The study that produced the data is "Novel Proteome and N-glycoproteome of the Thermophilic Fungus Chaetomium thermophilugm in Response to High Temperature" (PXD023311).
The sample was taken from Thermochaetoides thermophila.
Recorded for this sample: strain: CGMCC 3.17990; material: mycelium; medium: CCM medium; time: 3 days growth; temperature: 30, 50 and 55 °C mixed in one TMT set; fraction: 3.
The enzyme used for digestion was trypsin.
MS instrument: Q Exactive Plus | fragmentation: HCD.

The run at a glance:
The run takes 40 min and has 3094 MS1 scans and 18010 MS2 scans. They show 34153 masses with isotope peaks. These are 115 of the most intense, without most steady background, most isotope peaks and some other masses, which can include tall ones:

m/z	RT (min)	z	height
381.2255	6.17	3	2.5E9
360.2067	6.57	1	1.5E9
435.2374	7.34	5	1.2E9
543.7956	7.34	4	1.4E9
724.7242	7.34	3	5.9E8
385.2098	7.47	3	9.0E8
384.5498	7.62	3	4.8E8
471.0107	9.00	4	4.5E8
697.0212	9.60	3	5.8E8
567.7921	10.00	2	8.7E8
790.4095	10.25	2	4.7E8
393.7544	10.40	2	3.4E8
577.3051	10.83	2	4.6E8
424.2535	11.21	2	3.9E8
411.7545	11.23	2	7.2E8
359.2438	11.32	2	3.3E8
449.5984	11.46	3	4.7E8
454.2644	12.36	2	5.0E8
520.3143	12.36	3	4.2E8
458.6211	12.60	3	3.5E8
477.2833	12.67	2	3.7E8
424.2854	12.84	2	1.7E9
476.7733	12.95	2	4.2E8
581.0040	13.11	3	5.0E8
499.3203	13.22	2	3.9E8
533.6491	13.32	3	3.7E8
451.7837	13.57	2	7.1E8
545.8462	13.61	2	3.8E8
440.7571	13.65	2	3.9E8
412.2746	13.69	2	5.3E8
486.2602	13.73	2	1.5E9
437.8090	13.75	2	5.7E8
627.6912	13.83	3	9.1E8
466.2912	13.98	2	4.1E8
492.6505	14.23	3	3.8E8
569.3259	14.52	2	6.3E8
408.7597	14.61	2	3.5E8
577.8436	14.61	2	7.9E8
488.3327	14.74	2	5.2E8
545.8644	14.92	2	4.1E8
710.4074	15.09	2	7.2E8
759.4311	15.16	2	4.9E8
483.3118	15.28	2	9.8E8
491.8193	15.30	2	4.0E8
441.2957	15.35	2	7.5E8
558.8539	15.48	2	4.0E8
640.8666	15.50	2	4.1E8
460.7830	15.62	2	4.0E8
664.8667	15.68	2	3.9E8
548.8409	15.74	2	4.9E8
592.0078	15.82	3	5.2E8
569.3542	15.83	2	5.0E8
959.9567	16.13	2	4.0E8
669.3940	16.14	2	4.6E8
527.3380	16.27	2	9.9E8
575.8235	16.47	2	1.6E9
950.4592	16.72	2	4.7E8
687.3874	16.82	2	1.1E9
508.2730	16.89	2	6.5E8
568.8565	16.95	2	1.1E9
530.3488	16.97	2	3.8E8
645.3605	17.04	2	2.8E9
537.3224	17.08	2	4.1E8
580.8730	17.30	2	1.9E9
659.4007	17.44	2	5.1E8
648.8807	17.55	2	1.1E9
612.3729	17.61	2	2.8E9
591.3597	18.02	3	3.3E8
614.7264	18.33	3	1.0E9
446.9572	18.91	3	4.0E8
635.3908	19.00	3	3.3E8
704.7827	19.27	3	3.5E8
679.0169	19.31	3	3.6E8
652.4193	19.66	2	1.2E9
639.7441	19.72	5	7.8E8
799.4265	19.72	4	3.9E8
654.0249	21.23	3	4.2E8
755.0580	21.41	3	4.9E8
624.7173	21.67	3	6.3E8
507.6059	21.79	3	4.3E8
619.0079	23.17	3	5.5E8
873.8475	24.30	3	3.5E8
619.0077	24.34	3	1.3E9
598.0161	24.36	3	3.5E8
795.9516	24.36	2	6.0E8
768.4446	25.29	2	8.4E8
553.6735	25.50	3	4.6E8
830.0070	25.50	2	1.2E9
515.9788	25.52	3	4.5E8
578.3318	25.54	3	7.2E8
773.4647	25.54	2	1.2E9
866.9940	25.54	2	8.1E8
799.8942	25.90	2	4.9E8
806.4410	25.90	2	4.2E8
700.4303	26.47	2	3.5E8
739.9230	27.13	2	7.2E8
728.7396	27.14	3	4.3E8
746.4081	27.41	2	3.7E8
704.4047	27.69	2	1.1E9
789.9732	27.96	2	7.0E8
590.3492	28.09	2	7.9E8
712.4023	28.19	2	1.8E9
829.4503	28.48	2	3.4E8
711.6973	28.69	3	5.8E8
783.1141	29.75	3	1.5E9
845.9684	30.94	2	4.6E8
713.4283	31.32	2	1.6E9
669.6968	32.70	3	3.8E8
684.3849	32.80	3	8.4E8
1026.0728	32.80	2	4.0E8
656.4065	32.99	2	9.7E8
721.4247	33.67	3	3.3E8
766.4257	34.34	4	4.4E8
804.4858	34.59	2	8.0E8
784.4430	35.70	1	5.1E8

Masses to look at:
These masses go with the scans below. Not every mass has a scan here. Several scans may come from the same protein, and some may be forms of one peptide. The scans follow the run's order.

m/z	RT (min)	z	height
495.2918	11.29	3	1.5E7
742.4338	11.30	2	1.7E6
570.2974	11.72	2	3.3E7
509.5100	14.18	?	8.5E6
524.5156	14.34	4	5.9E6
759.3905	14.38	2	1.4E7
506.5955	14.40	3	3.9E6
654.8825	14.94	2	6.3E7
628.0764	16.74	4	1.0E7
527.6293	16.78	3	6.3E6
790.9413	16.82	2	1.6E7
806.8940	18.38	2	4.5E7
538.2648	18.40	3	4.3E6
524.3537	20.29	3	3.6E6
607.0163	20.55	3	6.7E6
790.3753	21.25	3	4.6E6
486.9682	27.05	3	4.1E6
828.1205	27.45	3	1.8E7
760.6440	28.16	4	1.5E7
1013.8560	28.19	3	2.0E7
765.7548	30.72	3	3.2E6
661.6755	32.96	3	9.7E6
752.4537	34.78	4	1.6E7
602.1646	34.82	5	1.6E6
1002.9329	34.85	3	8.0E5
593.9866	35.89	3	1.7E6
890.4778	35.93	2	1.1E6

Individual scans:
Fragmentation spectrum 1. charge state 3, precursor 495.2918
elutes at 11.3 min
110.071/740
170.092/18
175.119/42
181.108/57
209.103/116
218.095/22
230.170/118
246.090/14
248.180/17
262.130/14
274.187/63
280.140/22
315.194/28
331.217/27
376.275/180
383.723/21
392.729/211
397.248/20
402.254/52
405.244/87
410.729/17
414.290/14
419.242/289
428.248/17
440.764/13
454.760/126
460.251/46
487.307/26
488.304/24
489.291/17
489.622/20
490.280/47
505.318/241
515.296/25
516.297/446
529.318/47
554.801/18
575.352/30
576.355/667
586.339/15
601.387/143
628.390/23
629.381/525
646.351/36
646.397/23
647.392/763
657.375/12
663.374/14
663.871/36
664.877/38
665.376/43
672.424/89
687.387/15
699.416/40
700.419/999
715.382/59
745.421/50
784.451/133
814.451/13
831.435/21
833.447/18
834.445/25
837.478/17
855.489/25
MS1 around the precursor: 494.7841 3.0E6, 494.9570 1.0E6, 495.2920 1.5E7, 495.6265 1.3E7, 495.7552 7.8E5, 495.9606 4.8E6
Peak assignments:
- y1, 376.275
- y2, 505.318
- y3, 576.355
- y4, 647.392
- y5, 784.451
- y5²⁺, 392.729
- y6, 855.489
- y6²⁺, 428.248
- b1, 331.217
- b2, 402.254
- b3, 516.297
- b4, 629.381
- b5, 700.419
- b6, 837.478
- b6²⁺, 419.242
- b7²⁺, 454.760
- b8²⁺, 490.280
- b9²⁺, 554.801
- y2-H2O, 487.307
- y4-H2O²⁺, 315.194
- y5-H2O²⁺, 383.723
- b6-NH3²⁺, 410.729
- a3, 488.304
- a4, 601.387
- a5, 672.424
- precursor-H2O³⁺, 489.291
- precursor-NH3³⁺, 489.622
- internal AH-CO, 181.108
- internal AH, 209.103
- internal AHA, 280.140
- Imm-H, 110.071
- whole tag, 230.170
Best candidate: (tmt)-TANLAHAAEK(tmt)
Match confidence: almost certain, 99%
Other contenders: -
Source protein: Hydrolase-like protein (CTHT_0062560, G0SE61, Chaetomium thermophilum)

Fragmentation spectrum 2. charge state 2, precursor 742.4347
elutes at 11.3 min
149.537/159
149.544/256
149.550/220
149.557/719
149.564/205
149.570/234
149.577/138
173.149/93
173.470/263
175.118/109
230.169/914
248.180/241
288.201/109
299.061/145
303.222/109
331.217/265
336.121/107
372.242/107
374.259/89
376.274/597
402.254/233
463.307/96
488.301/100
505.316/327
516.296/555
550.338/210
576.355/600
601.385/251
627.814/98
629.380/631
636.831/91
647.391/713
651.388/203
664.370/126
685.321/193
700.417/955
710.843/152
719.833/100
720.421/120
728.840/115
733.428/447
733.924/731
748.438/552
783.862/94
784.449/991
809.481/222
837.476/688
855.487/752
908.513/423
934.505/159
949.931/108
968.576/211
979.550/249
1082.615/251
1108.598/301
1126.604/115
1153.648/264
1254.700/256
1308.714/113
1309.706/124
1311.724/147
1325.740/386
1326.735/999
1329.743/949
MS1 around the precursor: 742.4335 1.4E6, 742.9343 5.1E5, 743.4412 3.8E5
The same neutral mass as scan 1, in a different charge state and at about the same time. Shared peaks include scan 1's b5, b6, y1, y2, y3, y4, y5 and y6.
Peak assignments:
- y1, 376.274
- y2, 505.316
- y3, 576.355
- y4, 647.391
- y5, 784.449
- y6, 855.487
- y7, 968.576
- y8, 1082.615
- y9, 1153.648
- b1, 331.217
- b2, 402.254
- b3, 516.296
- b4, 629.380
- b5, 700.417
- b6, 837.476
- b7, 908.513
- b8, 979.550
- b9, 1108.598
- a1, 303.222
- a2, 374.259
- a3, 488.301
- a4, 601.385
- a6, 809.481
- precursor-H2O²⁺, 733.428
- precursor-NH3²⁺, 733.924
- whole tag, 230.169
Best candidate: (tmt)-TANLAHAAEK(tmt)
Match confidence: almost certain, 99%
Other contenders: -
Source protein: Hydrolase-like protein (CTHT_0062560, G0SE61, Chaetomium thermophilum)

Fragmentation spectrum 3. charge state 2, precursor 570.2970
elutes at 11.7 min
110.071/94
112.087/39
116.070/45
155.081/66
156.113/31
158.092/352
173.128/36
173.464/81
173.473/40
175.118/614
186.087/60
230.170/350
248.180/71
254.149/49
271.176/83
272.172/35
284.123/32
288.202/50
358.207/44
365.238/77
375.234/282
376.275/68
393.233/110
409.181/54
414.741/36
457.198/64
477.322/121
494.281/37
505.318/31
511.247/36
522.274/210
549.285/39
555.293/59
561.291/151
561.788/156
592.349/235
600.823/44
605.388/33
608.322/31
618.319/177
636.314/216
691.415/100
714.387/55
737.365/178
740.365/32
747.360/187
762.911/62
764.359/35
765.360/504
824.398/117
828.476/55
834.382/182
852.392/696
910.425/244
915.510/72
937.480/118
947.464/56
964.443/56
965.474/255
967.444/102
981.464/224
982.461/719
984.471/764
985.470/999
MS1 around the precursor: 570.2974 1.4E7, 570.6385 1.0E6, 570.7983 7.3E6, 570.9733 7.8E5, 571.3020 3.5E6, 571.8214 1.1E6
Peak assignments:
- y1, 175.118
- y2, 288.202
- y3, 375.234
- y5, 618.319
- y6, 747.360
- b1, 393.233
- b2, 522.274
- b3, 636.314
- b4, 765.360
- b5, 852.392
- b6, 965.474
- y1-NH3, 158.092
- y2-NH3, 271.176
- y3-NH3, 358.207
- b5-H2O, 834.382
- b6-H2O, 947.464
- a1, 365.238
- a2, 494.281
- a3, 608.322
- a4, 737.365
- a5, 824.398
- a6, 937.480
- precursor-H2O²⁺, 561.291
- precursor-NH3²⁺, 561.788
- Imm-R-NH3, 112.087
- whole tag, 230.170
Best candidate: (tmt)-YENESLR
Match confidence: almost certain, 99%
Other contenders: -
Source protein: Mitochondrial-processing peptidase subunit alpha (CTHT_0026780, G0S6M9, Chaetomium thermophilum)

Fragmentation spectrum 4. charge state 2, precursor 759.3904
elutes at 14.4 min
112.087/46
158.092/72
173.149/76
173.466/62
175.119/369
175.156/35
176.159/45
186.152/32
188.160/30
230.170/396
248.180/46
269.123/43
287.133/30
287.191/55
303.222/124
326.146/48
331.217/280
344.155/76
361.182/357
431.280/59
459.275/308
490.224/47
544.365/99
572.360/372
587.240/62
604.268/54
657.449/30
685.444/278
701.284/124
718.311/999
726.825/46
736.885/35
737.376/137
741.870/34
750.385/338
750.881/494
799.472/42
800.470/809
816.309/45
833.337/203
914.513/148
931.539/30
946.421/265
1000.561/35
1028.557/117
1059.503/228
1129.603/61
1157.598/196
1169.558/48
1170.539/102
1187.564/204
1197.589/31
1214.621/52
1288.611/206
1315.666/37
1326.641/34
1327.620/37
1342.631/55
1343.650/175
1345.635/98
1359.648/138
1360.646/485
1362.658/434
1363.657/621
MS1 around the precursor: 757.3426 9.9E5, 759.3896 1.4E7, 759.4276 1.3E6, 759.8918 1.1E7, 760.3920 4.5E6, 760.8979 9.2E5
Peak assignments:
- y1, 175.119
- y3, 361.182
- y4, 490.224
- y5, 604.268
- y6, 718.311
- y7, 833.337
- y8, 946.421
- y9, 1059.503
- y10, 1187.564
- b1, 331.217
- b2, 459.275
- b3, 572.360
- b4, 685.444
- b5, 800.470
- b6, 914.513
- b7, 1028.557
- b8, 1157.598
- b9, 1214.621
- b10, 1343.650
- y1-NH3, 158.092
- y2-NH3, 287.133
- y3-NH3, 344.155
- y5-NH3, 587.240
- y6-NH3, 701.284
- y7-NH3, 816.309
- y10-H2O, 1169.558
- y10-NH3, 1170.539
- b9-NH3, 1197.589
- b10-NH3, 1326.641
- a1, 303.222
- a2, 431.280
- a3, 544.365
- a4, 657.449
- a7, 1000.561
- a8, 1129.603
- a10, 1315.666
- precursor-H2O²⁺, 750.385
- precursor-NH3²⁺, 750.881
- Imm-R-NH3, 112.087
- whole tag, 230.170
Best candidate: (tmt)-TQLLDNNEGER
Match confidence: almost certain, 99%
Other contenders: -
Source protein: Chalcone isomerase-like protein (CTHT_0068870, G0SH64, Chaetomium thermophilum)

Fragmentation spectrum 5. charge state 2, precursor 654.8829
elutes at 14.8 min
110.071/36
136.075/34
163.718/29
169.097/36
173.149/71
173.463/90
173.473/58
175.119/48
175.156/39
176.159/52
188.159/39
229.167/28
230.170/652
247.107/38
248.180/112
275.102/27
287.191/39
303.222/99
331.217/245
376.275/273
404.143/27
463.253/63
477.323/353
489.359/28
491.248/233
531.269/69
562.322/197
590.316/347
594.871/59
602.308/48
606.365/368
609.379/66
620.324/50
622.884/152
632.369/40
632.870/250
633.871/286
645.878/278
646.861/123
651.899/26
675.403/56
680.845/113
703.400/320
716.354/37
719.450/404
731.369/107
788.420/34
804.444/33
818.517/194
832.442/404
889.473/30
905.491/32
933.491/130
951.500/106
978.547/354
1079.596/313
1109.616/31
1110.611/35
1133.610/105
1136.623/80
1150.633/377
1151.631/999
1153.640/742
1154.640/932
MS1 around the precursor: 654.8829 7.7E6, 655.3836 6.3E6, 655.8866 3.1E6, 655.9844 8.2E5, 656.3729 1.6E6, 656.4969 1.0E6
Peak assignments:
- y1, 376.275
- y2, 477.323
- y3, 606.365
- y4, 719.450
- y5, 818.517
- y6, 978.547
- b1, 331.217
- b2, 491.248
- b3, 590.316
- b4, 703.400
- b5, 832.442
- b6, 933.491
- a1, 303.222
- a2, 463.253
- a3, 562.322
- a4, 675.403
- a5, 804.444
- a6, 905.491
- precursor-H2O²⁺, 645.878
- whole tag, 230.170
Best candidate: (tmt)-TC(cam)VIETK(tmt)
Match confidence: almost certain, 99%
Other contenders: -
Source protein: Alpha-aminoadipate reductase (CTHT_0055440, G0SC05, Chaetomium thermophilum)

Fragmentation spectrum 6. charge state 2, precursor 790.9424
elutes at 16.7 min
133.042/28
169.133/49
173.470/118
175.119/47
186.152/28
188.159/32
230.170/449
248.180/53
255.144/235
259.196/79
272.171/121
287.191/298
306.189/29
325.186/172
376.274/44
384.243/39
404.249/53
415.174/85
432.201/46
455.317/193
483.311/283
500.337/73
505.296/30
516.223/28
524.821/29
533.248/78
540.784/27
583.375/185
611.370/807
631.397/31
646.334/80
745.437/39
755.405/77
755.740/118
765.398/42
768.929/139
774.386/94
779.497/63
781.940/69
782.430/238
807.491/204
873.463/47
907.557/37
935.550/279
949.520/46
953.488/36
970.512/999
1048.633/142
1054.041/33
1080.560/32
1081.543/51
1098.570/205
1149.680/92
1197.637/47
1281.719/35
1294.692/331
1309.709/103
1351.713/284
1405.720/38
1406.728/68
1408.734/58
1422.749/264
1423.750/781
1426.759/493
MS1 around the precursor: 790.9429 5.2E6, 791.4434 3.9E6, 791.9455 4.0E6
Peak assignments:
- y1, 175.119
- y2, 272.171
- y3, 432.201
- y4, 533.248
- y5, 646.334
- y6, 774.386
- y7, 873.463
- y8, 970.512
- y9, 1098.570
- y10, 1197.637
- y11, 1294.692
- b1, 287.191
- b2, 384.243
- b3, 483.311
- b4, 611.370
- b6, 807.491
- b7, 935.550
- b8, 1048.633
- b9, 1149.680
- b10, 1309.709
- y2-NH3, 255.144
- y3-NH3, 415.174
- y4-NH3, 516.223
- y8-NH3, 953.488
- y9-H2O, 1080.560
- y9-NH3, 1081.543
- y9-H2O²⁺, 540.784
- a1, 259.196
- a3, 455.317
- a4, 583.375
- a6, 779.497
- a7, 907.557
- a10, 1281.719
- precursor-H2O²⁺, 781.940
- precursor-NH3²⁺, 782.430
- internal PVQ, 325.186
- Imm-C(cam), 133.042
- whole tag, 230.170
Best candidate: (tmt)-GPVQPVQITC(cam)PR
Match confidence: almost certain, 99%
Other contenders: -
Source protein: DUF1996 domain-containing protein (CTHT_0027450, G0S751, Chaetomium thermophilum)

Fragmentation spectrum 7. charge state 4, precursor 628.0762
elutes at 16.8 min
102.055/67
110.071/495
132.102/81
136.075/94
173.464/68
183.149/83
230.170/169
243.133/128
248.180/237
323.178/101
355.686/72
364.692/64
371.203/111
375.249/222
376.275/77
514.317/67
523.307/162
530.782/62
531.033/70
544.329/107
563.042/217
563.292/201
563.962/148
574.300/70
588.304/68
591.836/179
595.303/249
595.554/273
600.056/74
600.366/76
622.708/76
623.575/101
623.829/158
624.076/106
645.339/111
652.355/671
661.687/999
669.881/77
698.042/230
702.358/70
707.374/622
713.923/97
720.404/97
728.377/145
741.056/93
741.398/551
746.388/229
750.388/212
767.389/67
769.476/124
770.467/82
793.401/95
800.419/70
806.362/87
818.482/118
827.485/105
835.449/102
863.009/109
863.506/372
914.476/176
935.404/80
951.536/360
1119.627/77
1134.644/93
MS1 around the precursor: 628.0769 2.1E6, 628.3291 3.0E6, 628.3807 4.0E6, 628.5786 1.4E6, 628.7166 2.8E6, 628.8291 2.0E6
Peak assignments:
- y1, 132.102
- b4²⁺, 323.178
- b8²⁺, 574.300
- b9²⁺, 623.829
- b12²⁺, 767.389
- b13³⁺, 563.962
- b16³⁺, 661.687
- b17³⁺, 707.374
- b18³⁺, 750.388
- b19³⁺, 793.401
- y2-H2O, 243.133
- precursor-H2O⁴⁺, 623.575
- Imm-E, 102.055
- Imm-H, 110.071
- Imm-Y, 136.075
- whole tag, 230.170
Best candidate: (tmt)-DSGRPEYIVTGERPPVHEEL
Match confidence: highly likely, 90%
Other contenders: -
Source protein: Uncharacterized protein (CTHT_0063730, G0SEH1, Chaetomium thermophilum)

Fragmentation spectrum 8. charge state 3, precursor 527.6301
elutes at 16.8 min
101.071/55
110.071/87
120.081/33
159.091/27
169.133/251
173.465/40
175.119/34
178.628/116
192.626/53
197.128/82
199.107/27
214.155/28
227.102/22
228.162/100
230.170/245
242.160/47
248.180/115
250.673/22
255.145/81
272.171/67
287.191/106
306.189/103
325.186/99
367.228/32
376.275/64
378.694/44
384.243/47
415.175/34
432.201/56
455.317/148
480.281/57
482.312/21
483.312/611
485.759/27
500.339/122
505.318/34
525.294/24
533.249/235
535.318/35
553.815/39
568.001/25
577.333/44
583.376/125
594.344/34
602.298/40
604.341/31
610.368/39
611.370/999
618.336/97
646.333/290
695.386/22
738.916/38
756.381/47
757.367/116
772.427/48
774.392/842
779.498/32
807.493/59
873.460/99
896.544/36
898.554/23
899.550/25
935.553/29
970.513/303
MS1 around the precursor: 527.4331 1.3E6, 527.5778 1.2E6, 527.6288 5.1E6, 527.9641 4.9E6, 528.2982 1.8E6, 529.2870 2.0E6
The same neutral mass as scan 6, at another charge and at about the same time. The peaks in common include scan 6's y1, y2, y3, y4, y5, y6, y7 and y8.
Peak assignments:
- y1, 175.119
- y2, 272.171
- y3, 432.201
- y4, 533.249
- y5, 646.333
- y6, 774.392
- y7, 873.460
- y8, 970.513
- y8²⁺, 485.759
- b1, 287.191
- b2, 384.243
- b3, 483.312
- b4, 611.370
- b6, 807.493
- b7, 935.553
- y2-NH3, 255.145
- y3-NH3, 415.175
- y6-H2O, 756.381
- y6-NH3, 757.367
- y6-H2O²⁺, 378.694
- b4-NH3, 594.344
- a3, 455.317
- a4, 583.376
- a6, 779.498
- internal PV-CO, 169.133
- internal PV, 197.128
- internal PVQ, 325.186
- Imm-Q, 101.071
- whole tag, 230.170
Best candidate: (tmt)-GPVQPVQITC(cam)PR
Match confidence: almost certain, 99%
Other contenders: -
Source protein: DUF1996 domain-containing protein (CTHT_0027450, G0S751, Chaetomium thermophilum)

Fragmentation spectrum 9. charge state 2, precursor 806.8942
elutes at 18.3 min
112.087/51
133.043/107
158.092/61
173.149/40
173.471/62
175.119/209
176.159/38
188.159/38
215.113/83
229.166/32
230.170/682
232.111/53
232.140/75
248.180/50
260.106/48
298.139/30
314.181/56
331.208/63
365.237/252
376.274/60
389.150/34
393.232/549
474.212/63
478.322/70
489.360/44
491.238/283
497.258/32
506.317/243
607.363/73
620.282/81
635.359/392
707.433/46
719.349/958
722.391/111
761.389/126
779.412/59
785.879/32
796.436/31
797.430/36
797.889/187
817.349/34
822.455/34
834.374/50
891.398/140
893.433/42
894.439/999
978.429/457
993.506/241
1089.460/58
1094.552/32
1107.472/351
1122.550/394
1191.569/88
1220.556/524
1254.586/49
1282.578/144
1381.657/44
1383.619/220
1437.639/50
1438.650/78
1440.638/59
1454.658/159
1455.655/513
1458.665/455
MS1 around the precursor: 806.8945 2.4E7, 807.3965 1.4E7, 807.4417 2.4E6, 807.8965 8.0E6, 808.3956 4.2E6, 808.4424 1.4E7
Peak assignments:
- y1, 175.119
- y2, 232.140
- y3, 331.208
- y4, 491.238
- y5, 620.282
- y6, 719.349
- y7, 834.374
- y8, 891.398
- y9, 978.429
- y10, 1107.472
- y11, 1220.556
- b1, 393.232
- b2, 506.317
- b3, 635.359
- b4, 722.391
- b5, 779.412
- b6, 894.439
- b7, 993.506
- b8, 1122.550
- b9, 1282.578
- b10, 1381.657
- y1-NH3, 158.092
- y2-NH3, 215.113
- y3-NH3, 314.181
- y4-NH3, 474.212
- y7-NH3, 817.349
- y10-H2O, 1089.460
- a1, 365.237
- a2, 478.322
- a3, 607.363
- a8, 1094.552
- a9, 1254.586
- precursor-H2O²⁺, 797.889
- internal C(cam)V-CO, 232.111
- internal C(cam)V, 260.106
- internal VEC(cam), 389.150
- Imm-R-NH3, 112.087
- Imm-C(cam), 133.043
- whole tag, 230.170
Best candidate: (tmt)-YLESGDVEC(cam)VGR
Match confidence: almost certain, 99%
Other contenders: -
Source protein: Alpha-aminoadipate reductase (CTHT_0055440, G0SC05, Chaetomium thermophilum)

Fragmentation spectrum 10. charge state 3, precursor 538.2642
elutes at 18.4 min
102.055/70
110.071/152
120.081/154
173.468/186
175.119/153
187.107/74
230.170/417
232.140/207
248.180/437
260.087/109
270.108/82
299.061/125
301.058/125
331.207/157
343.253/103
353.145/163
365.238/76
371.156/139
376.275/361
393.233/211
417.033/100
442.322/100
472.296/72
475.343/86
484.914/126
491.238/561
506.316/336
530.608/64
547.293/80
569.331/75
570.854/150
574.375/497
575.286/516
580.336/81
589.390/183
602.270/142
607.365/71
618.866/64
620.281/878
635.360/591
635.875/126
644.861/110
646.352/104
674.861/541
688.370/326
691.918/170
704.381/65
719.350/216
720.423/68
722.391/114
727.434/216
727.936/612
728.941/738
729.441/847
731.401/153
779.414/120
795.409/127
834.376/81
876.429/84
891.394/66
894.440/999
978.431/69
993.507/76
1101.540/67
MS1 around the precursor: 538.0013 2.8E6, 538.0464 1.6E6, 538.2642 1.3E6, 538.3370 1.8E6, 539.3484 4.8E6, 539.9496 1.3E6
The same neutral mass as scan 9, in a different charge state and at about the same time. Shared peaks include that scan's y2, y3, y4, y5, y6, y7, y8 and y9.
Peak assignments:
- y1, 175.119
- y2, 232.140
- y3, 331.207
- y4, 491.238
- y5, 620.281
- y6, 719.350
- y7, 834.376
- y8, 891.394
- y9, 978.431
- b1, 393.233
- b2, 506.316
- b3, 635.360
- b4, 722.391
- b5, 779.414
- b6, 894.440
- b7, 993.507
- y5-H2O, 602.270
- b4-H2O, 704.381
- b6-H2O, 876.429
- a1, 365.238
- a3, 607.365
- internal SGD, 260.087
- Imm-E, 102.055
- whole tag, 230.170
Best candidate: (tmt)-YLESGDVEC(cam)VGR
Match confidence: almost certain, 99%
Other contenders: -
Source protein: Alpha-aminoadipate reductase (CTHT_0055440, G0SC05, Chaetomium thermophilum)

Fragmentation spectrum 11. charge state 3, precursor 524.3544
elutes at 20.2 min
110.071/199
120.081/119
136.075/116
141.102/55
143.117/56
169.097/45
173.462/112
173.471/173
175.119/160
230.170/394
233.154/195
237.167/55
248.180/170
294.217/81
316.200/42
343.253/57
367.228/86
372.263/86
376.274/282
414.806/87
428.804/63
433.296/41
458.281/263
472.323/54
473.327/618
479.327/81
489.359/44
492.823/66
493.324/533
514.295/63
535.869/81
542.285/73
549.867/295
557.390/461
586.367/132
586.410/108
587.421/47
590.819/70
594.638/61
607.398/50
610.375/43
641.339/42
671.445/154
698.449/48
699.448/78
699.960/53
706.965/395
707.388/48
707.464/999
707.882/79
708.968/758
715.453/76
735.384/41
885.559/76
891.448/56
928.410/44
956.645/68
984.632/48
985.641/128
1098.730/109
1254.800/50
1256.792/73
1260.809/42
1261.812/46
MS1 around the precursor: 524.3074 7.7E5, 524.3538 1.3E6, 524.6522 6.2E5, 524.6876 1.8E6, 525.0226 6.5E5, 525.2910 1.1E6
Peak assignments:
- y1, 376.274
- y2, 473.327
- y2²⁺, 237.167
- y3, 586.410
- y4, 715.453
- y6, 885.559
- y7, 984.632
- b1, 587.421
- b1²⁺, 294.217
- b3²⁺, 372.263
- b4²⁺, 428.804
- b5, 985.641
- b5²⁺, 493.324
- b6, 1098.730
- b6²⁺, 549.867
- whole tag, 230.170
Best candidate: (tmt)-K(tmt)VGLELPK(tmt)
Match confidence: almost certain, 99%
Other contenders: -
Source protein: Uncharacterized protein (CTHT_0043610, G0S8W0, Chaetomium thermophilum)

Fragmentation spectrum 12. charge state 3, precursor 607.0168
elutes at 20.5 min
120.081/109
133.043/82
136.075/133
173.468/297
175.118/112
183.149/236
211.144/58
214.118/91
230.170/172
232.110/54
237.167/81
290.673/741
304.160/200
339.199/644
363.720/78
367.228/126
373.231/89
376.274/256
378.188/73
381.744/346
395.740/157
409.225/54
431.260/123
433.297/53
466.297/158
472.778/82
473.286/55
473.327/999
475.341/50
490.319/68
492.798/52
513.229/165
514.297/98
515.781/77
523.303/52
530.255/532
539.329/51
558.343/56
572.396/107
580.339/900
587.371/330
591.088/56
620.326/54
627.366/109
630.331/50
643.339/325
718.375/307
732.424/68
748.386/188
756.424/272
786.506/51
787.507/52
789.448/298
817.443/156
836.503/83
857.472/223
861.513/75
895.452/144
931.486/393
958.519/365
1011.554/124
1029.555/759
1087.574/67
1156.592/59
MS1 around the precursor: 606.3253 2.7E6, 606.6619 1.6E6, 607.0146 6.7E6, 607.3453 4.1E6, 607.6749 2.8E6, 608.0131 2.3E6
Peak assignments:
- y1, 175.118
- y2, 304.160
- y4, 530.255
- y5, 643.339
- y6, 756.424
- y7, 857.472
- y8, 958.519
- y9, 1029.555
- b1, 367.228
- b2, 466.297
- b3, 580.339
- b3²⁺, 290.673
- b4²⁺, 339.199
- b5²⁺, 395.740
- b6, 861.513
- b6²⁺, 431.260
- y4-NH3, 513.229
- y9-H2O, 1011.554
- b7-H2O²⁺, 472.778
- b8-H2O²⁺, 523.303
- internal PI-CO, 183.149
- internal PI, 211.144
- internal VN, 214.118
- whole tag, 230.170
Best candidate: (tmt)-HVNPIATTLIPEER
Match confidence: highly likely, 90%
Other contenders: -
Source protein: Chalcone isomerase-like protein (CTHT_0068870, G0SH64, Chaetomium thermophilum)
Looks chimeric with: (tmt)-LGGTC(cam)VNVGC(cam)VPK(tmt)/3 at m/z 607.00, with y1 376.274, y2 473.327, b4 558.343, y3 572.396, b5 718.375, y4 732.424, y5 789.448, b6 817.443, b7 931.486, b9 1087.574

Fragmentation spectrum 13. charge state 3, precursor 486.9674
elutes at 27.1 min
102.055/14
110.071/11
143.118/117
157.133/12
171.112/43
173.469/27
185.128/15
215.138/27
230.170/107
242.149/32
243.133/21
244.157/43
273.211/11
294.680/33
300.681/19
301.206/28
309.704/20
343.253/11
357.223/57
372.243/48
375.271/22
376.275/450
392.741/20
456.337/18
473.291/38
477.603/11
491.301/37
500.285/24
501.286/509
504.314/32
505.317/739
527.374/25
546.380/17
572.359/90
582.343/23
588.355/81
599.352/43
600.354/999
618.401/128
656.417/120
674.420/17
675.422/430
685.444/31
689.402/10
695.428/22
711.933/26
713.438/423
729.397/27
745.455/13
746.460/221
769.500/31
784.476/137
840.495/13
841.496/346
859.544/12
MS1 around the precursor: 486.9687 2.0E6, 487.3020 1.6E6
Peak assignments:
- y1, 376.275
- y2, 505.317
- y3, 618.401
- y3²⁺, 309.704
- y4, 675.422
- y5, 746.460
- y6, 859.544
- b1, 301.206
- b2, 372.243
- b3, 501.286
- b4, 600.354
- b5, 713.438
- b6, 784.476
- b7, 841.496
- y2-H2O²⁺, 244.157
- b4-H2O, 582.343
- b5-H2O, 695.428
- a1, 273.211
- a3, 473.291
- a4, 572.359
- a5, 685.444
- internal GL-CO, 143.118
- internal LA-CO, 157.133
- internal GL, 171.112
- internal LA, 185.128
- internal LE-CO, 215.138
- internal LAG, 242.149
- internal LE, 243.133
- Imm-E, 102.055
- whole tag, 230.170
Best candidate: (tmt)-AAEVLAGLEK(tmt)
Match confidence: almost certain, 99%
Other contenders: -
Source protein: glutathione-specific gamma-glutamylcyclotransferase (CTHT_0009810, G0S0F2, Chaetomium thermophilum)

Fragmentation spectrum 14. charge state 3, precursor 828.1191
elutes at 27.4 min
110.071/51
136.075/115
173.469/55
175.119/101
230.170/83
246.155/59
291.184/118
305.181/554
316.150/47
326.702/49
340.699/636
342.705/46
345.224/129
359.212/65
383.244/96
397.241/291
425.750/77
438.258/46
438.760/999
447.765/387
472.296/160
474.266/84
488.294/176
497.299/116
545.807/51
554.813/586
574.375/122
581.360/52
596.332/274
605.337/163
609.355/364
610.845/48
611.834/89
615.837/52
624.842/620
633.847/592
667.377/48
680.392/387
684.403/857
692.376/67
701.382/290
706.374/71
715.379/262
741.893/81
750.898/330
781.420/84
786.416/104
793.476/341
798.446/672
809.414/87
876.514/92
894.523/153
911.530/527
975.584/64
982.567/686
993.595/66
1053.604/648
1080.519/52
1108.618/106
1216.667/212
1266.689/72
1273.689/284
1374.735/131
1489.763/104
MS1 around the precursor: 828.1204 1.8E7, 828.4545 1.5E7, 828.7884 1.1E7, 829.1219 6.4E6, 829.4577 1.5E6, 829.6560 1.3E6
Peak assignments:
- y1, 175.119
- y2, 246.155
- y3, 345.224
- y4, 474.266
- y6, 684.403
- y6²⁺, 342.705
- y7, 798.446
- y8, 911.530
- y9, 982.567
- y10, 1053.604
- y11, 1216.667
- y12, 1273.689
- y13, 1374.735
- y14, 1489.763
- b1, 359.212
- b2, 472.296
- b3, 609.355
- b3²⁺, 305.181
- b4, 680.392
- b4²⁺, 340.699
- b5, 793.476
- b5²⁺, 397.241
- b6, 894.523
- b6²⁺, 447.765
- b7, 993.595
- b7²⁺, 497.299
- b8, 1108.618
- b8²⁺, 554.813
- b9²⁺, 605.337
- b10, 1266.689
- b10²⁺, 633.847
- b11²⁺, 715.379
- b12²⁺, 750.898
- b13²⁺, 786.416
- y6-NH3, 667.377
- y7-NH3, 781.420
- b6-H2O, 876.514
- b6-H2O²⁺, 438.760
- b7-H2O, 975.584
- b7-H2O²⁺, 488.294
- b8-H2O²⁺, 545.807
- b9-H2O²⁺, 596.332
- b10-H2O²⁺, 624.842
- b11-H2O²⁺, 706.374
- b12-H2O²⁺, 741.893
- a3, 581.360
- internal TVD, 316.150
- Imm-H, 110.071
- Imm-Y, 136.075
- whole tag, 230.170
Best candidate: (tmt)-ELHALTVDTGYAALNPIEVAR
Match confidence: almost certain, 99%
Other contenders: -
Source protein: Mitochondrial-processing peptidase subunit alpha (CTHT_0026780, G0S6M9, Chaetomium thermophilum)

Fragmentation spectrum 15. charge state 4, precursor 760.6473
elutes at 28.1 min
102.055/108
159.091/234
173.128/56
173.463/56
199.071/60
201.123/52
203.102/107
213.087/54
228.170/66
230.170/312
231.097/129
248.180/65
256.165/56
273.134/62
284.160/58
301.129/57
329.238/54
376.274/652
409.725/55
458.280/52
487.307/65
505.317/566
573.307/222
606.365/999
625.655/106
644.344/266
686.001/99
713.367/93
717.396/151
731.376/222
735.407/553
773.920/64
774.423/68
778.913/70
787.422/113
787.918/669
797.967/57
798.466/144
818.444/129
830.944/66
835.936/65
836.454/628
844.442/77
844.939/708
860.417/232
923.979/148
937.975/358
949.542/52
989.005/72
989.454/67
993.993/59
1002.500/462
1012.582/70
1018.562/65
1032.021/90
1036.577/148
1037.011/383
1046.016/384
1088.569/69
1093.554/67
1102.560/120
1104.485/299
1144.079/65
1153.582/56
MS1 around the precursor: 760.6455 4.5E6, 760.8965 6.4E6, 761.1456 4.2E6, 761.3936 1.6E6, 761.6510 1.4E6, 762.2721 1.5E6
Peak assignments:
- y1, 376.274
- y2, 505.317
- y3, 606.365
- y4, 735.407
- y5, 836.454
- y6, 949.542
- y7, 1036.577
- b1, 329.238
- b2, 458.280
- b3, 573.307
- b4, 644.344
- b5, 731.376
- b6, 860.417
- b7, 989.454
- b8, 1104.485
- b10²⁺, 787.918
- b11²⁺, 844.939
- b12²⁺, 937.975
- b13²⁺, 1002.500
- b14²⁺, 1046.016
- b15²⁺, 1102.560
- y2-H2O, 487.307
- y4-H2O, 717.396
- y5-H2O, 818.444
- y5-H2O²⁺, 409.725
- y7-H2O, 1018.562
- b5-H2O, 713.367
- b10-H2O²⁺, 778.913
- b11-H2O²⁺, 835.936
- b13-NH3²⁺, 993.993
- b14-H2O²⁺, 1037.011
- b15-H2O²⁺, 1093.554
- b16-H2O²⁺, 1144.079
- internal SL-CO, 173.128
- internal SL, 201.123
- internal TE-CO, 203.102
- internal TE-H2O, 213.087
- internal TE, 231.097
- internal NW-CO, 273.134
- internal NW, 301.129
- Imm-E, 102.055
- Imm-W, 159.091
- whole tag, 230.170
Best candidate: (tmt)-VEDASEEDLK(tmt)NWESLTETEK(tmt)
Match confidence: almost certain, 99%
Other contenders: -
Source protein: Alpha-aminoadipate reductase (CTHT_0055440, G0SC05, Chaetomium thermophilum)

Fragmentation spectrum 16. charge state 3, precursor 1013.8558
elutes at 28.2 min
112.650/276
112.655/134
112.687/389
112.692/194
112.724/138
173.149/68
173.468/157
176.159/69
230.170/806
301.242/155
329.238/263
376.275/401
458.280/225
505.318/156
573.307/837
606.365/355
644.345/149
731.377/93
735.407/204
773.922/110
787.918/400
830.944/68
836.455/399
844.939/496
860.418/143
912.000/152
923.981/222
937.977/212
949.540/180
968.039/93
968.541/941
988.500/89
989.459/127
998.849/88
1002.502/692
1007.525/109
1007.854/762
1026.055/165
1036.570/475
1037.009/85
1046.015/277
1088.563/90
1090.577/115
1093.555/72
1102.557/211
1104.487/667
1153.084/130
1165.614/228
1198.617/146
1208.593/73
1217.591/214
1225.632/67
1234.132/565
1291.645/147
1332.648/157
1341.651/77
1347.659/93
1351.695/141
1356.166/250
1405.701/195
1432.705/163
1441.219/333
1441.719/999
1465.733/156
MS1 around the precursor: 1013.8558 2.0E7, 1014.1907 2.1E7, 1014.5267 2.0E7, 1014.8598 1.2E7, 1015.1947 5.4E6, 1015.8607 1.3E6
Same neutral mass as scan 15, at another charge and at about the same time. The peaks in common include that scan's b15²⁺, y1, y2, y3, y4, y5, y6 and y7.
Peak assignments:
- y1, 376.275
- y2, 505.318
- y3, 606.365
- y4, 735.407
- y5, 836.455
- y6, 949.540
- y7, 1036.570
- y8, 1165.614
- y9, 1351.695
- y10, 1465.733
- y11²⁺, 912.000
- y12²⁺, 968.541
- y13²⁺, 1026.055
- y14²⁺, 1090.577
- y16²⁺, 1198.617
- y17²⁺, 1234.132
- y18²⁺, 1291.645
- y19²⁺, 1356.166
- b1, 329.238
- b2, 458.280
- b3, 573.307
- b4, 644.345
- b5, 731.377
- b6, 860.418
- b7, 989.459
- b8, 1104.487
- b10²⁺, 787.918
- b11²⁺, 844.939
- b12²⁺, 937.977
- b13²⁺, 1002.502
- b14²⁺, 1046.015
- b15²⁺, 1102.557
- b16²⁺, 1153.084
- b19²⁺, 1332.648
- y19-NH3²⁺, 1347.659
- b14-H2O²⁺, 1037.009
- b15-H2O²⁺, 1093.555
- b17-H2O²⁺, 1208.593
- a1, 301.242
- precursor-H2O³⁺, 1007.854
- whole tag, 230.170
Best candidate: (tmt)-VEDASEEDLK(tmt)NWESLTETEK(tmt)
Match confidence: almost certain, 99%
Other contenders: -
Source protein: Alpha-aminoadipate reductase (CTHT_0055440, G0SC05, Chaetomium thermophilum)

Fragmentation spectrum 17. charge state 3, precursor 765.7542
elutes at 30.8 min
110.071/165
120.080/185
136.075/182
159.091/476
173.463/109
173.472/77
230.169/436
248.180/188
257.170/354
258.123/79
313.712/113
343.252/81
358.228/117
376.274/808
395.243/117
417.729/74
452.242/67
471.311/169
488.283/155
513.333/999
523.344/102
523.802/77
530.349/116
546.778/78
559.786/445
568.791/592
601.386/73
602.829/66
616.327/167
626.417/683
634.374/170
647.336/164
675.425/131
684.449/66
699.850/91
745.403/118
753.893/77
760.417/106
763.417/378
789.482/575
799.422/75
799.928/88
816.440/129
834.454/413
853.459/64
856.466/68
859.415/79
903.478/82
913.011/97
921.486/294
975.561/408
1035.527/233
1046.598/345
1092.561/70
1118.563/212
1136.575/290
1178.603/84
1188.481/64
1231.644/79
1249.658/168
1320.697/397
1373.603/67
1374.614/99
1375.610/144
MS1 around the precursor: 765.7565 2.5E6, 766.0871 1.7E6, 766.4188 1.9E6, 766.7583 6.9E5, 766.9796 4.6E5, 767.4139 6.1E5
Peak assignments:
- y1, 376.274
- y2, 513.333
- y2²⁺, 257.170
- y3, 626.417
- y3²⁺, 313.712
- y4, 789.482
- y4²⁺, 395.243
- y5, 975.561
- y5²⁺, 488.283
- y6, 1046.598
- y6²⁺, 523.802
- b1, 358.228
- b2, 471.311
- b3, 634.374
- b4, 763.417
- b5, 834.454
- b6, 921.486
- b7, 1035.527
- b8, 1136.575
- b9, 1249.658
- b10, 1320.697
- b4-H2O, 745.403
- b5-H2O, 816.440
- b6-H2O, 903.478
- b8-H2O, 1118.563
- b9-H2O, 1231.644
- internal AW, 258.123
- Imm-H, 110.071
- Imm-Y, 136.075
- Imm-W, 159.091
- whole tag, 230.169
Best candidate: (tmt)-QIYEASNTLAWYLHK(tmt)
Match confidence: almost certain, 99%
Other contenders: -
Source protein: Alpha-aminoadipate reductase (CTHT_0055440, G0SC05, Chaetomium thermophilum)

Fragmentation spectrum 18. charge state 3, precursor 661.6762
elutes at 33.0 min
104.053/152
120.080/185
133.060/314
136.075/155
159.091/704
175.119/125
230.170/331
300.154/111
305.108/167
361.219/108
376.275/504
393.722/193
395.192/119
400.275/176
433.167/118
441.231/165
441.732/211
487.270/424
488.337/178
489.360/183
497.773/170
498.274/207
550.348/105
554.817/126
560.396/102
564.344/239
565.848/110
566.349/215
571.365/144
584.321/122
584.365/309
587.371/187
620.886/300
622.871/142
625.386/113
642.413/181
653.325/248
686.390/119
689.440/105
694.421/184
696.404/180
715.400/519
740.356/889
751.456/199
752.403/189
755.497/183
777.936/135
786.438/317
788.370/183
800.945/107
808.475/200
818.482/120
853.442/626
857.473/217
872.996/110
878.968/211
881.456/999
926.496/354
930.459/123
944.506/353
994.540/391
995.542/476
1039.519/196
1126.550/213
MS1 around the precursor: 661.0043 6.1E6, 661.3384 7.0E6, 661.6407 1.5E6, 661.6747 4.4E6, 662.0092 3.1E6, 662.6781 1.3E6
Peak assignments:
- y1, 175.119
- y3, 361.219
- y5, 653.325
- y6, 740.356
- y7, 853.442
- y8, 1039.519
- y9, 1126.550
- b2, 400.275
- b4, 584.365
- b5, 715.400
- b6, 786.438
- b7, 857.473
- b8, 944.506
- b4-H2O, 566.349
- b8-H2O, 926.496
- Imm-M, 104.053
- Imm-Y, 136.075
- Imm-W, 159.091
- whole tag, 230.170
Best candidate: (tmt)-VAPSMAASWLSYEVSR
Match confidence: almost certain, 99%
Other contenders: -
Source protein: Mitochondrial thiamine pyrophosphate carrier 1 (CTHT_0045240, G0S9B6, Chaetomium thermophilum)

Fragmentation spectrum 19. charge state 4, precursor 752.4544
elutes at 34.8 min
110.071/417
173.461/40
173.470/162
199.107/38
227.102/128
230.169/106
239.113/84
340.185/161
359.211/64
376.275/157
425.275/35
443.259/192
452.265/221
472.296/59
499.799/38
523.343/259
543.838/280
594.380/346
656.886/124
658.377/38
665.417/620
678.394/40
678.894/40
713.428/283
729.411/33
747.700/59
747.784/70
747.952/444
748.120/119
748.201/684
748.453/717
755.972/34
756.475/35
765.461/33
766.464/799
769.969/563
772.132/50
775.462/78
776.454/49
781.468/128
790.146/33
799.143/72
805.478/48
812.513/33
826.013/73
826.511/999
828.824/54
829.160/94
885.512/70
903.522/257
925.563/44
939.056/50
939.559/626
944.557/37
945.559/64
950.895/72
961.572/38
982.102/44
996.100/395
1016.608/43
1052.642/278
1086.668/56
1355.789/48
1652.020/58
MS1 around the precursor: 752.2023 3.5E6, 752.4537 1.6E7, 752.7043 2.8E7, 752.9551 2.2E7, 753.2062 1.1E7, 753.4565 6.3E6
Peak assignments:
- y1, 376.275
- y2, 523.343
- y3, 594.380
- y4, 665.417
- y5, 766.464
- y6, 903.522
- y6²⁺, 452.265
- y7, 1016.608
- y10, 1355.789
- y10²⁺, 678.394
- b1, 359.211
- b2, 472.296
- b3, 658.377
- b4, 729.411
- b5, 1086.668
- b5²⁺, 543.838
- b7²⁺, 656.886
- b8²⁺, 713.428
- b9²⁺, 769.969
- b10, 1652.020
- b10²⁺, 826.511
- b12²⁺, 939.559
- b13²⁺, 996.100
- b14²⁺, 1052.642
- b15³⁺, 747.784
- b16³⁺, 781.468
- b18³⁺, 828.824
- y5-H2O, 748.453
- y6-H2O, 885.512
- y6-H2O²⁺, 443.259
- y7-H2O²⁺, 499.799
- precursor-H2O⁴⁺, 747.952
- precursor-NH3⁴⁺, 748.201
- internal PE-CO, 199.107
- internal PE, 227.102
- internal HT, 239.113
- internal PEL, 340.185
- Imm-H, 110.071
- whole tag, 230.169
- y10²⁺ iso1, 678.894
- b15³⁺ iso1, 748.120
- b18³⁺ iso1, 829.160
Best candidate: (tmt)-EIWAK(tmt)PELILPELLHTAAFK(tmt)
Match confidence: almost certain, 99%
Other contenders: -
Source protein: Mitochondrial-processing peptidase subunit alpha (CTHT_0026780, G0S6M9, Chaetomium thermophilum)

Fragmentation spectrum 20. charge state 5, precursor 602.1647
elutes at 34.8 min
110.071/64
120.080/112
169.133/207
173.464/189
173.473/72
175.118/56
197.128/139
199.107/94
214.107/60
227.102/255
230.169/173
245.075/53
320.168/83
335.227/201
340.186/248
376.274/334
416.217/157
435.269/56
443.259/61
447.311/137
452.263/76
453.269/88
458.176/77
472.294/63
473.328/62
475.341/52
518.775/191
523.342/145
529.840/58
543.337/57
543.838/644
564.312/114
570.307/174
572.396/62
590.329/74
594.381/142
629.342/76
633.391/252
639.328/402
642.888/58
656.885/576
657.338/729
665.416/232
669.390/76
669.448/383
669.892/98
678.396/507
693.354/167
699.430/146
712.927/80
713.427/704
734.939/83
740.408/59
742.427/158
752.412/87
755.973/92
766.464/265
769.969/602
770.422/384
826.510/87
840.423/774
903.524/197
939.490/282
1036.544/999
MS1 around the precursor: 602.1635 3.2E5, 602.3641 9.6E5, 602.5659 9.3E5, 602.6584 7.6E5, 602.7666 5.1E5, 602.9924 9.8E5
Same neutral mass as scan 19, in a different charge state and at about the same time. Shared peaks include that scan's y1, y2, y3, y4, y5, y6, y6²⁺ and y10²⁺.
Peak assignments:
- y1, 376.274
- y2, 523.342
- y3, 594.381
- y4, 665.416
- y5, 766.464
- y6, 903.524
- y6²⁺, 452.263
- y10²⁺, 678.396
- y11²⁺, 734.939
- b2, 472.294
- b5²⁺, 543.838
- b7²⁺, 656.885
- b8²⁺, 713.427
- b9²⁺, 769.969
- b10²⁺, 826.510
- y6-H2O²⁺, 443.259
- y10-H2O²⁺, 669.390
- internal PEL, 340.186
- internal PELI, 453.269
- internal PELLH, 590.329
- Imm-H, 110.071
- Imm-F, 120.080
- whole tag, 230.169
- y10-H2O²⁺ iso1, 669.892
Best candidate: (tmt)-EIWAK(tmt)PELILPELLHTAAFK(tmt)
Match confidence: almost certain, 99%
Other contenders: -
Source protein: Mitochondrial-processing peptidase subunit alpha (CTHT_0026780, G0S6M9, Chaetomium thermophilum)
Looks chimeric with: (tmt)-GGPESLPVFEELFR/3 at m/z 602.66, with y1 175.118, y3 435.269, y4 564.312, b4 570.307, b5 657.338, y5 693.354, b6 770.422, y6 840.423, y7 939.490, y8 1036.544

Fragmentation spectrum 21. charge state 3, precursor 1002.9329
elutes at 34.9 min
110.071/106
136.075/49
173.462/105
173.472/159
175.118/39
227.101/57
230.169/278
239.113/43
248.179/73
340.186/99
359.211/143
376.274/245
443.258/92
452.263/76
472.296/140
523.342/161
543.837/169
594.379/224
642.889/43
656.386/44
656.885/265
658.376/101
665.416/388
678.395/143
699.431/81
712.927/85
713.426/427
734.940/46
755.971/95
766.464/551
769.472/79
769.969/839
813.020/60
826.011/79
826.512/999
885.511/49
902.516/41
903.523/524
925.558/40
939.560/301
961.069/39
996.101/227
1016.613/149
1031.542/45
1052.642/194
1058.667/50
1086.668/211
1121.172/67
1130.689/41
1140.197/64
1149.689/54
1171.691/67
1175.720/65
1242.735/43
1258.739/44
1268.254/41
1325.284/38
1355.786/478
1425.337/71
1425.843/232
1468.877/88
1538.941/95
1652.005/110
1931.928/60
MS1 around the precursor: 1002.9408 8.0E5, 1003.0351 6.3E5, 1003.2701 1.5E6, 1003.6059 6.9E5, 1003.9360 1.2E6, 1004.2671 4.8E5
Same neutral mass as scan 20, at another charge and at about the same time. The peaks in common include that scan's y2, y3, y4, y5, y6, y6²⁺, y10²⁺ and y11²⁺.
Peak assignments:
- y1, 376.274
- y2, 523.342
- y3, 594.379
- y4, 665.416
- y5, 766.464
- y6, 903.523
- y6²⁺, 452.263
- y7, 1016.613
- y9, 1258.739
- y10, 1355.786
- y10²⁺, 678.395
- y11, 1468.877
- y11²⁺, 734.940
- y15²⁺, 961.069
- y18²⁺, 1268.254
- b1, 359.211
- b2, 472.296
- b3, 658.376
- b5, 1086.668
- b5²⁺, 543.837
- b7²⁺, 656.885
- b8, 1425.843
- b8²⁺, 713.426
- b9, 1538.941
- b9²⁺, 769.969
- b10, 1652.005
- b10²⁺, 826.512
- b12²⁺, 939.560
- b13²⁺, 996.101
- b14²⁺, 1052.642
- b15²⁺, 1121.172
- b16²⁺, 1171.691
- b18²⁺, 1242.735
- y6-H2O, 885.511
- y6-H2O²⁺, 443.258
- y16-H2O²⁺, 1130.689
- a5, 1058.667
- internal PE, 227.101
- internal HT, 239.113
- internal PEL, 340.186
- Imm-H, 110.071
- whole tag, 230.169
Best candidate: (tmt)-EIWAK(tmt)PELILPELLHTAAFK(tmt)
Match confidence: almost certain, 99%
Other contenders: -
Source protein: Mitochondrial-processing peptidase subunit alpha (CTHT_0026780, G0S6M9, Chaetomium thermophilum)

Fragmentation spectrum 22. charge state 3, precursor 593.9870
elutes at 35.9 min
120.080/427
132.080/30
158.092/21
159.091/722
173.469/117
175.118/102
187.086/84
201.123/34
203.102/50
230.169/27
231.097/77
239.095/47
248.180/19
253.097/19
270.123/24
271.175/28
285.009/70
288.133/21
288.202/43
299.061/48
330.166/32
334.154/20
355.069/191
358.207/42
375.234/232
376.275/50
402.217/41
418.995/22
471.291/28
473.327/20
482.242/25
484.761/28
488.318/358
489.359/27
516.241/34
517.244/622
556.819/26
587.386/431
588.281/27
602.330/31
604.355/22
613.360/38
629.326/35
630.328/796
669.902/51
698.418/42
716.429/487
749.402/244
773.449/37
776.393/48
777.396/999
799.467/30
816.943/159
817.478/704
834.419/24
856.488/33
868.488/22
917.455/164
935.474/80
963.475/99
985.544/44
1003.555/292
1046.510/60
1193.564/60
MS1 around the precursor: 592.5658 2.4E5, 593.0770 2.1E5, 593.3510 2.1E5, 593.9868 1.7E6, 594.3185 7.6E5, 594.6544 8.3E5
Peak assignments:
- y1, 175.118
- y2, 288.202
- y3, 375.234
- y4, 488.318
- y5, 587.386
- y6, 716.429
- y7, 817.478
- y8, 1003.555
- b2, 402.217
- b3, 517.244
- b4, 630.328
- b5, 777.396
- b6, 963.475
- b8, 1193.564
- y1-NH3, 158.092
- y2-NH3, 271.175
- y3-NH3, 358.207
- y4-NH3, 471.291
- y6-H2O, 698.418
- y7-H2O, 799.467
- y8-H2O, 985.544
- b7-H2O, 1046.510
- a4, 602.330
- a5, 749.402
- a6, 935.474
- internal LS, 201.123
- internal TE-CO, 203.102
- internal TE, 231.097
- internal WT-H2O, 270.123
- internal WT, 288.133
- internal TEV, 330.166
- internal FW, 334.154
- internal WTEV, 516.241
- Imm-F, 120.080
- Imm-W, 159.091
- whole tag, 230.169
Best candidate: (tmt)-GDDLFWTEVLSLR
Match confidence: almost certain, 99%
Other contenders: -
Source protein: Uncharacterized protein (CTHT_0063730, G0SEH1, Chaetomium thermophilum)

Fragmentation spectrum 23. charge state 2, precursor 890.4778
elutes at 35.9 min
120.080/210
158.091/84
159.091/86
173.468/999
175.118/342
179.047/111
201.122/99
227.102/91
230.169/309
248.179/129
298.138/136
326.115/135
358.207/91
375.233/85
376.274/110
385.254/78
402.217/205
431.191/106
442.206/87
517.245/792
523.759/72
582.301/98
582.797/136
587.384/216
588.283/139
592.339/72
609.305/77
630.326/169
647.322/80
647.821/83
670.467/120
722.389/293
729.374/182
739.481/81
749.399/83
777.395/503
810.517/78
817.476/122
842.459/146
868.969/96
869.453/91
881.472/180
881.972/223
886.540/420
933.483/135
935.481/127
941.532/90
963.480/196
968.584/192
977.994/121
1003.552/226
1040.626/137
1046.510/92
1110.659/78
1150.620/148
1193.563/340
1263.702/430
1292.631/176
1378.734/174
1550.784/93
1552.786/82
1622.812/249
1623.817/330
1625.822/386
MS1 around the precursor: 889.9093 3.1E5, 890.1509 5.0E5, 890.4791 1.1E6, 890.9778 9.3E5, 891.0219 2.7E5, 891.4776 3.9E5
Same neutral mass as scan 22, in a different charge state and at about the same time. The peaks in common include scan 22's b5, b6, b8, y1, y3, y5, y7 and y8.
Peak assignments:
- y1, 175.118
- y3, 375.233
- y5, 587.384
- y7, 817.476
- y8, 1003.552
- y9, 1150.620
- y10, 1263.702
- y11, 1378.734
- b2, 402.217
- b3, 517.245
- b4, 630.326
- b5, 777.395
- b6, 963.480
- b8, 1193.563
- b9, 1292.631
- y1-NH3, 158.091
- y3-NH3, 358.207
- b7-H2O, 1046.510
- a5, 749.399
- a6, 935.481
- precursor-H2O²⁺, 881.472
- internal LS, 201.122
- Imm-F, 120.080
- Imm-W, 159.091
- whole tag, 230.169
- precursor-H2O²⁺ iso1, 881.972
Best candidate: (tmt)-GDDLFWTEVLSLR
Match confidence: almost certain, 99%
Other contenders: -
Source protein: Uncharacterized protein (CTHT_0063730, G0SEH1, Chaetomium thermophilum)

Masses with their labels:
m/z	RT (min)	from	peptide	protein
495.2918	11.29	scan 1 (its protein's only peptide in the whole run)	(tmt)-TANLAHAAEK(tmt)	Hydrolase-like protein (G0SE61) (rests on one peptide)
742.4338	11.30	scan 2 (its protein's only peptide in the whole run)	(tmt)-TANLAHAAEK(tmt)	Hydrolase-like protein (G0SE61) (rests on one peptide)
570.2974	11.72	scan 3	(tmt)-YENESLR	Mitochondrial-processing peptidase subunit alpha (G0S6M9)
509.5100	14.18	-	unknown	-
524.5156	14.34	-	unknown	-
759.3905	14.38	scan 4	(tmt)-TQLLDNNEGER	Chalcone isomerase-like protein (G0SH64)
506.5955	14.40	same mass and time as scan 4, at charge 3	(tmt)-TQLLDNNEGER	Chalcone isomerase-like protein (G0SH64)
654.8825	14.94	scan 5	(tmt)-TC(cam)VIETK(tmt)	Alpha-aminoadipate reductase (G0SC05)
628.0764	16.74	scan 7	(tmt)-DSGRPEYIVTGERPPVHEEL	Uncharacterized protein (G0SEH1)
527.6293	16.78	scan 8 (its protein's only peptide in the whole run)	(tmt)-GPVQPVQITC(cam)PR	DUF1996 domain-containing protein (G0S751) (rests on one peptide)
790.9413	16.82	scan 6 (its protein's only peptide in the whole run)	(tmt)-GPVQPVQITC(cam)PR	DUF1996 domain-containing protein (G0S751) (rests on one peptide)
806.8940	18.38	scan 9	(tmt)-YLESGDVEC(cam)VGR	Alpha-aminoadipate reductase (G0SC05)
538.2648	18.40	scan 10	(tmt)-YLESGDVEC(cam)VGR	Alpha-aminoadipate reductase (G0SC05)
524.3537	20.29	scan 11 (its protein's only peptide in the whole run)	(tmt)-K(tmt)VGLELPK(tmt)	Uncharacterized protein (G0S8W0) (rests on one peptide)
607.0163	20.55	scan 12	(tmt)-HVNPIATTLIPEER	Chalcone isomerase-like protein (G0SH64)
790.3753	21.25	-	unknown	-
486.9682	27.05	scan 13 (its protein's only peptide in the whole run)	(tmt)-AAEVLAGLEK(tmt)	glutathione-specific gamma-glutamylcyclotransferase (G0S0F2) (rests on one peptide)
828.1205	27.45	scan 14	(tmt)-ELHALTVDTGYAALNPIEVAR	Mitochondrial-processing peptidase subunit alpha (G0S6M9)
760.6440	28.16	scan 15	(tmt)-VEDASEEDLK(tmt)NWESLTETEK(tmt)	Alpha-aminoadipate reductase (G0SC05)
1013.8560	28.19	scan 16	(tmt)-VEDASEEDLK(tmt)NWESLTETEK(tmt)	Alpha-aminoadipate reductase (G0SC05)
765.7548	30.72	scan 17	(tmt)-QIYEASNTLAWYLHK(tmt)	Alpha-aminoadipate reductase (G0SC05)
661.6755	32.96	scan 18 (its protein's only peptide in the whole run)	(tmt)-VAPSMAASWLSYEVSR	Mitochondrial thiamine pyrophosphate carrier 1 (G0S9B6) (rests on one peptide)
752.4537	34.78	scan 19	(tmt)-EIWAK(tmt)PELILPELLHTAAFK(tmt)	Mitochondrial-processing peptidase subunit alpha (G0S6M9)
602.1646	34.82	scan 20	(tmt)-EIWAK(tmt)PELILPELLHTAAFK(tmt)	Mitochondrial-processing peptidase subunit alpha (G0S6M9)
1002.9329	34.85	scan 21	(tmt)-EIWAK(tmt)PELILPELLHTAAFK(tmt)	Mitochondrial-processing peptidase subunit alpha (G0S6M9)
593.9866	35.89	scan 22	(tmt)-GDDLFWTEVLSLR	Uncharacterized protein (G0SEH1)
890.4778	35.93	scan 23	(tmt)-GDDLFWTEVLSLR	Uncharacterized protein (G0SEH1)

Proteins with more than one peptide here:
- Scans 3, 14, 19, 20 and 21: 3 peptides of Mitochondrial-processing peptidase subunit alpha (CTHT_0026780, G0S6M9, Chaetomium thermophilum). These scans cover residues 80-86, 173-192 and 441-461 of its 568 residues.
- Scans 4 and 12: 2 peptides of Chalcone isomerase-like protein (CTHT_0068870, G0SH64, Chaetomium thermophilum). These scans cover residues 202-215 and 220-230 of its 394 residues.
- Scans 5, 9, 10, 15, 16 and 17: 4 peptides of Alpha-aminoadipate reductase (CTHT_0055440, G0SC05, Chaetomium thermophilum). These scans cover residues 35-41, 54-68, 471-482 and 618-637 of its 1176 residues.
- Scans 7, 22 and 23: 2 peptides of Uncharacterized protein (CTHT_0063730, G0SEH1, Chaetomium thermophilum). These scans cover residues 292-304 and 403-422 of its 422 residues.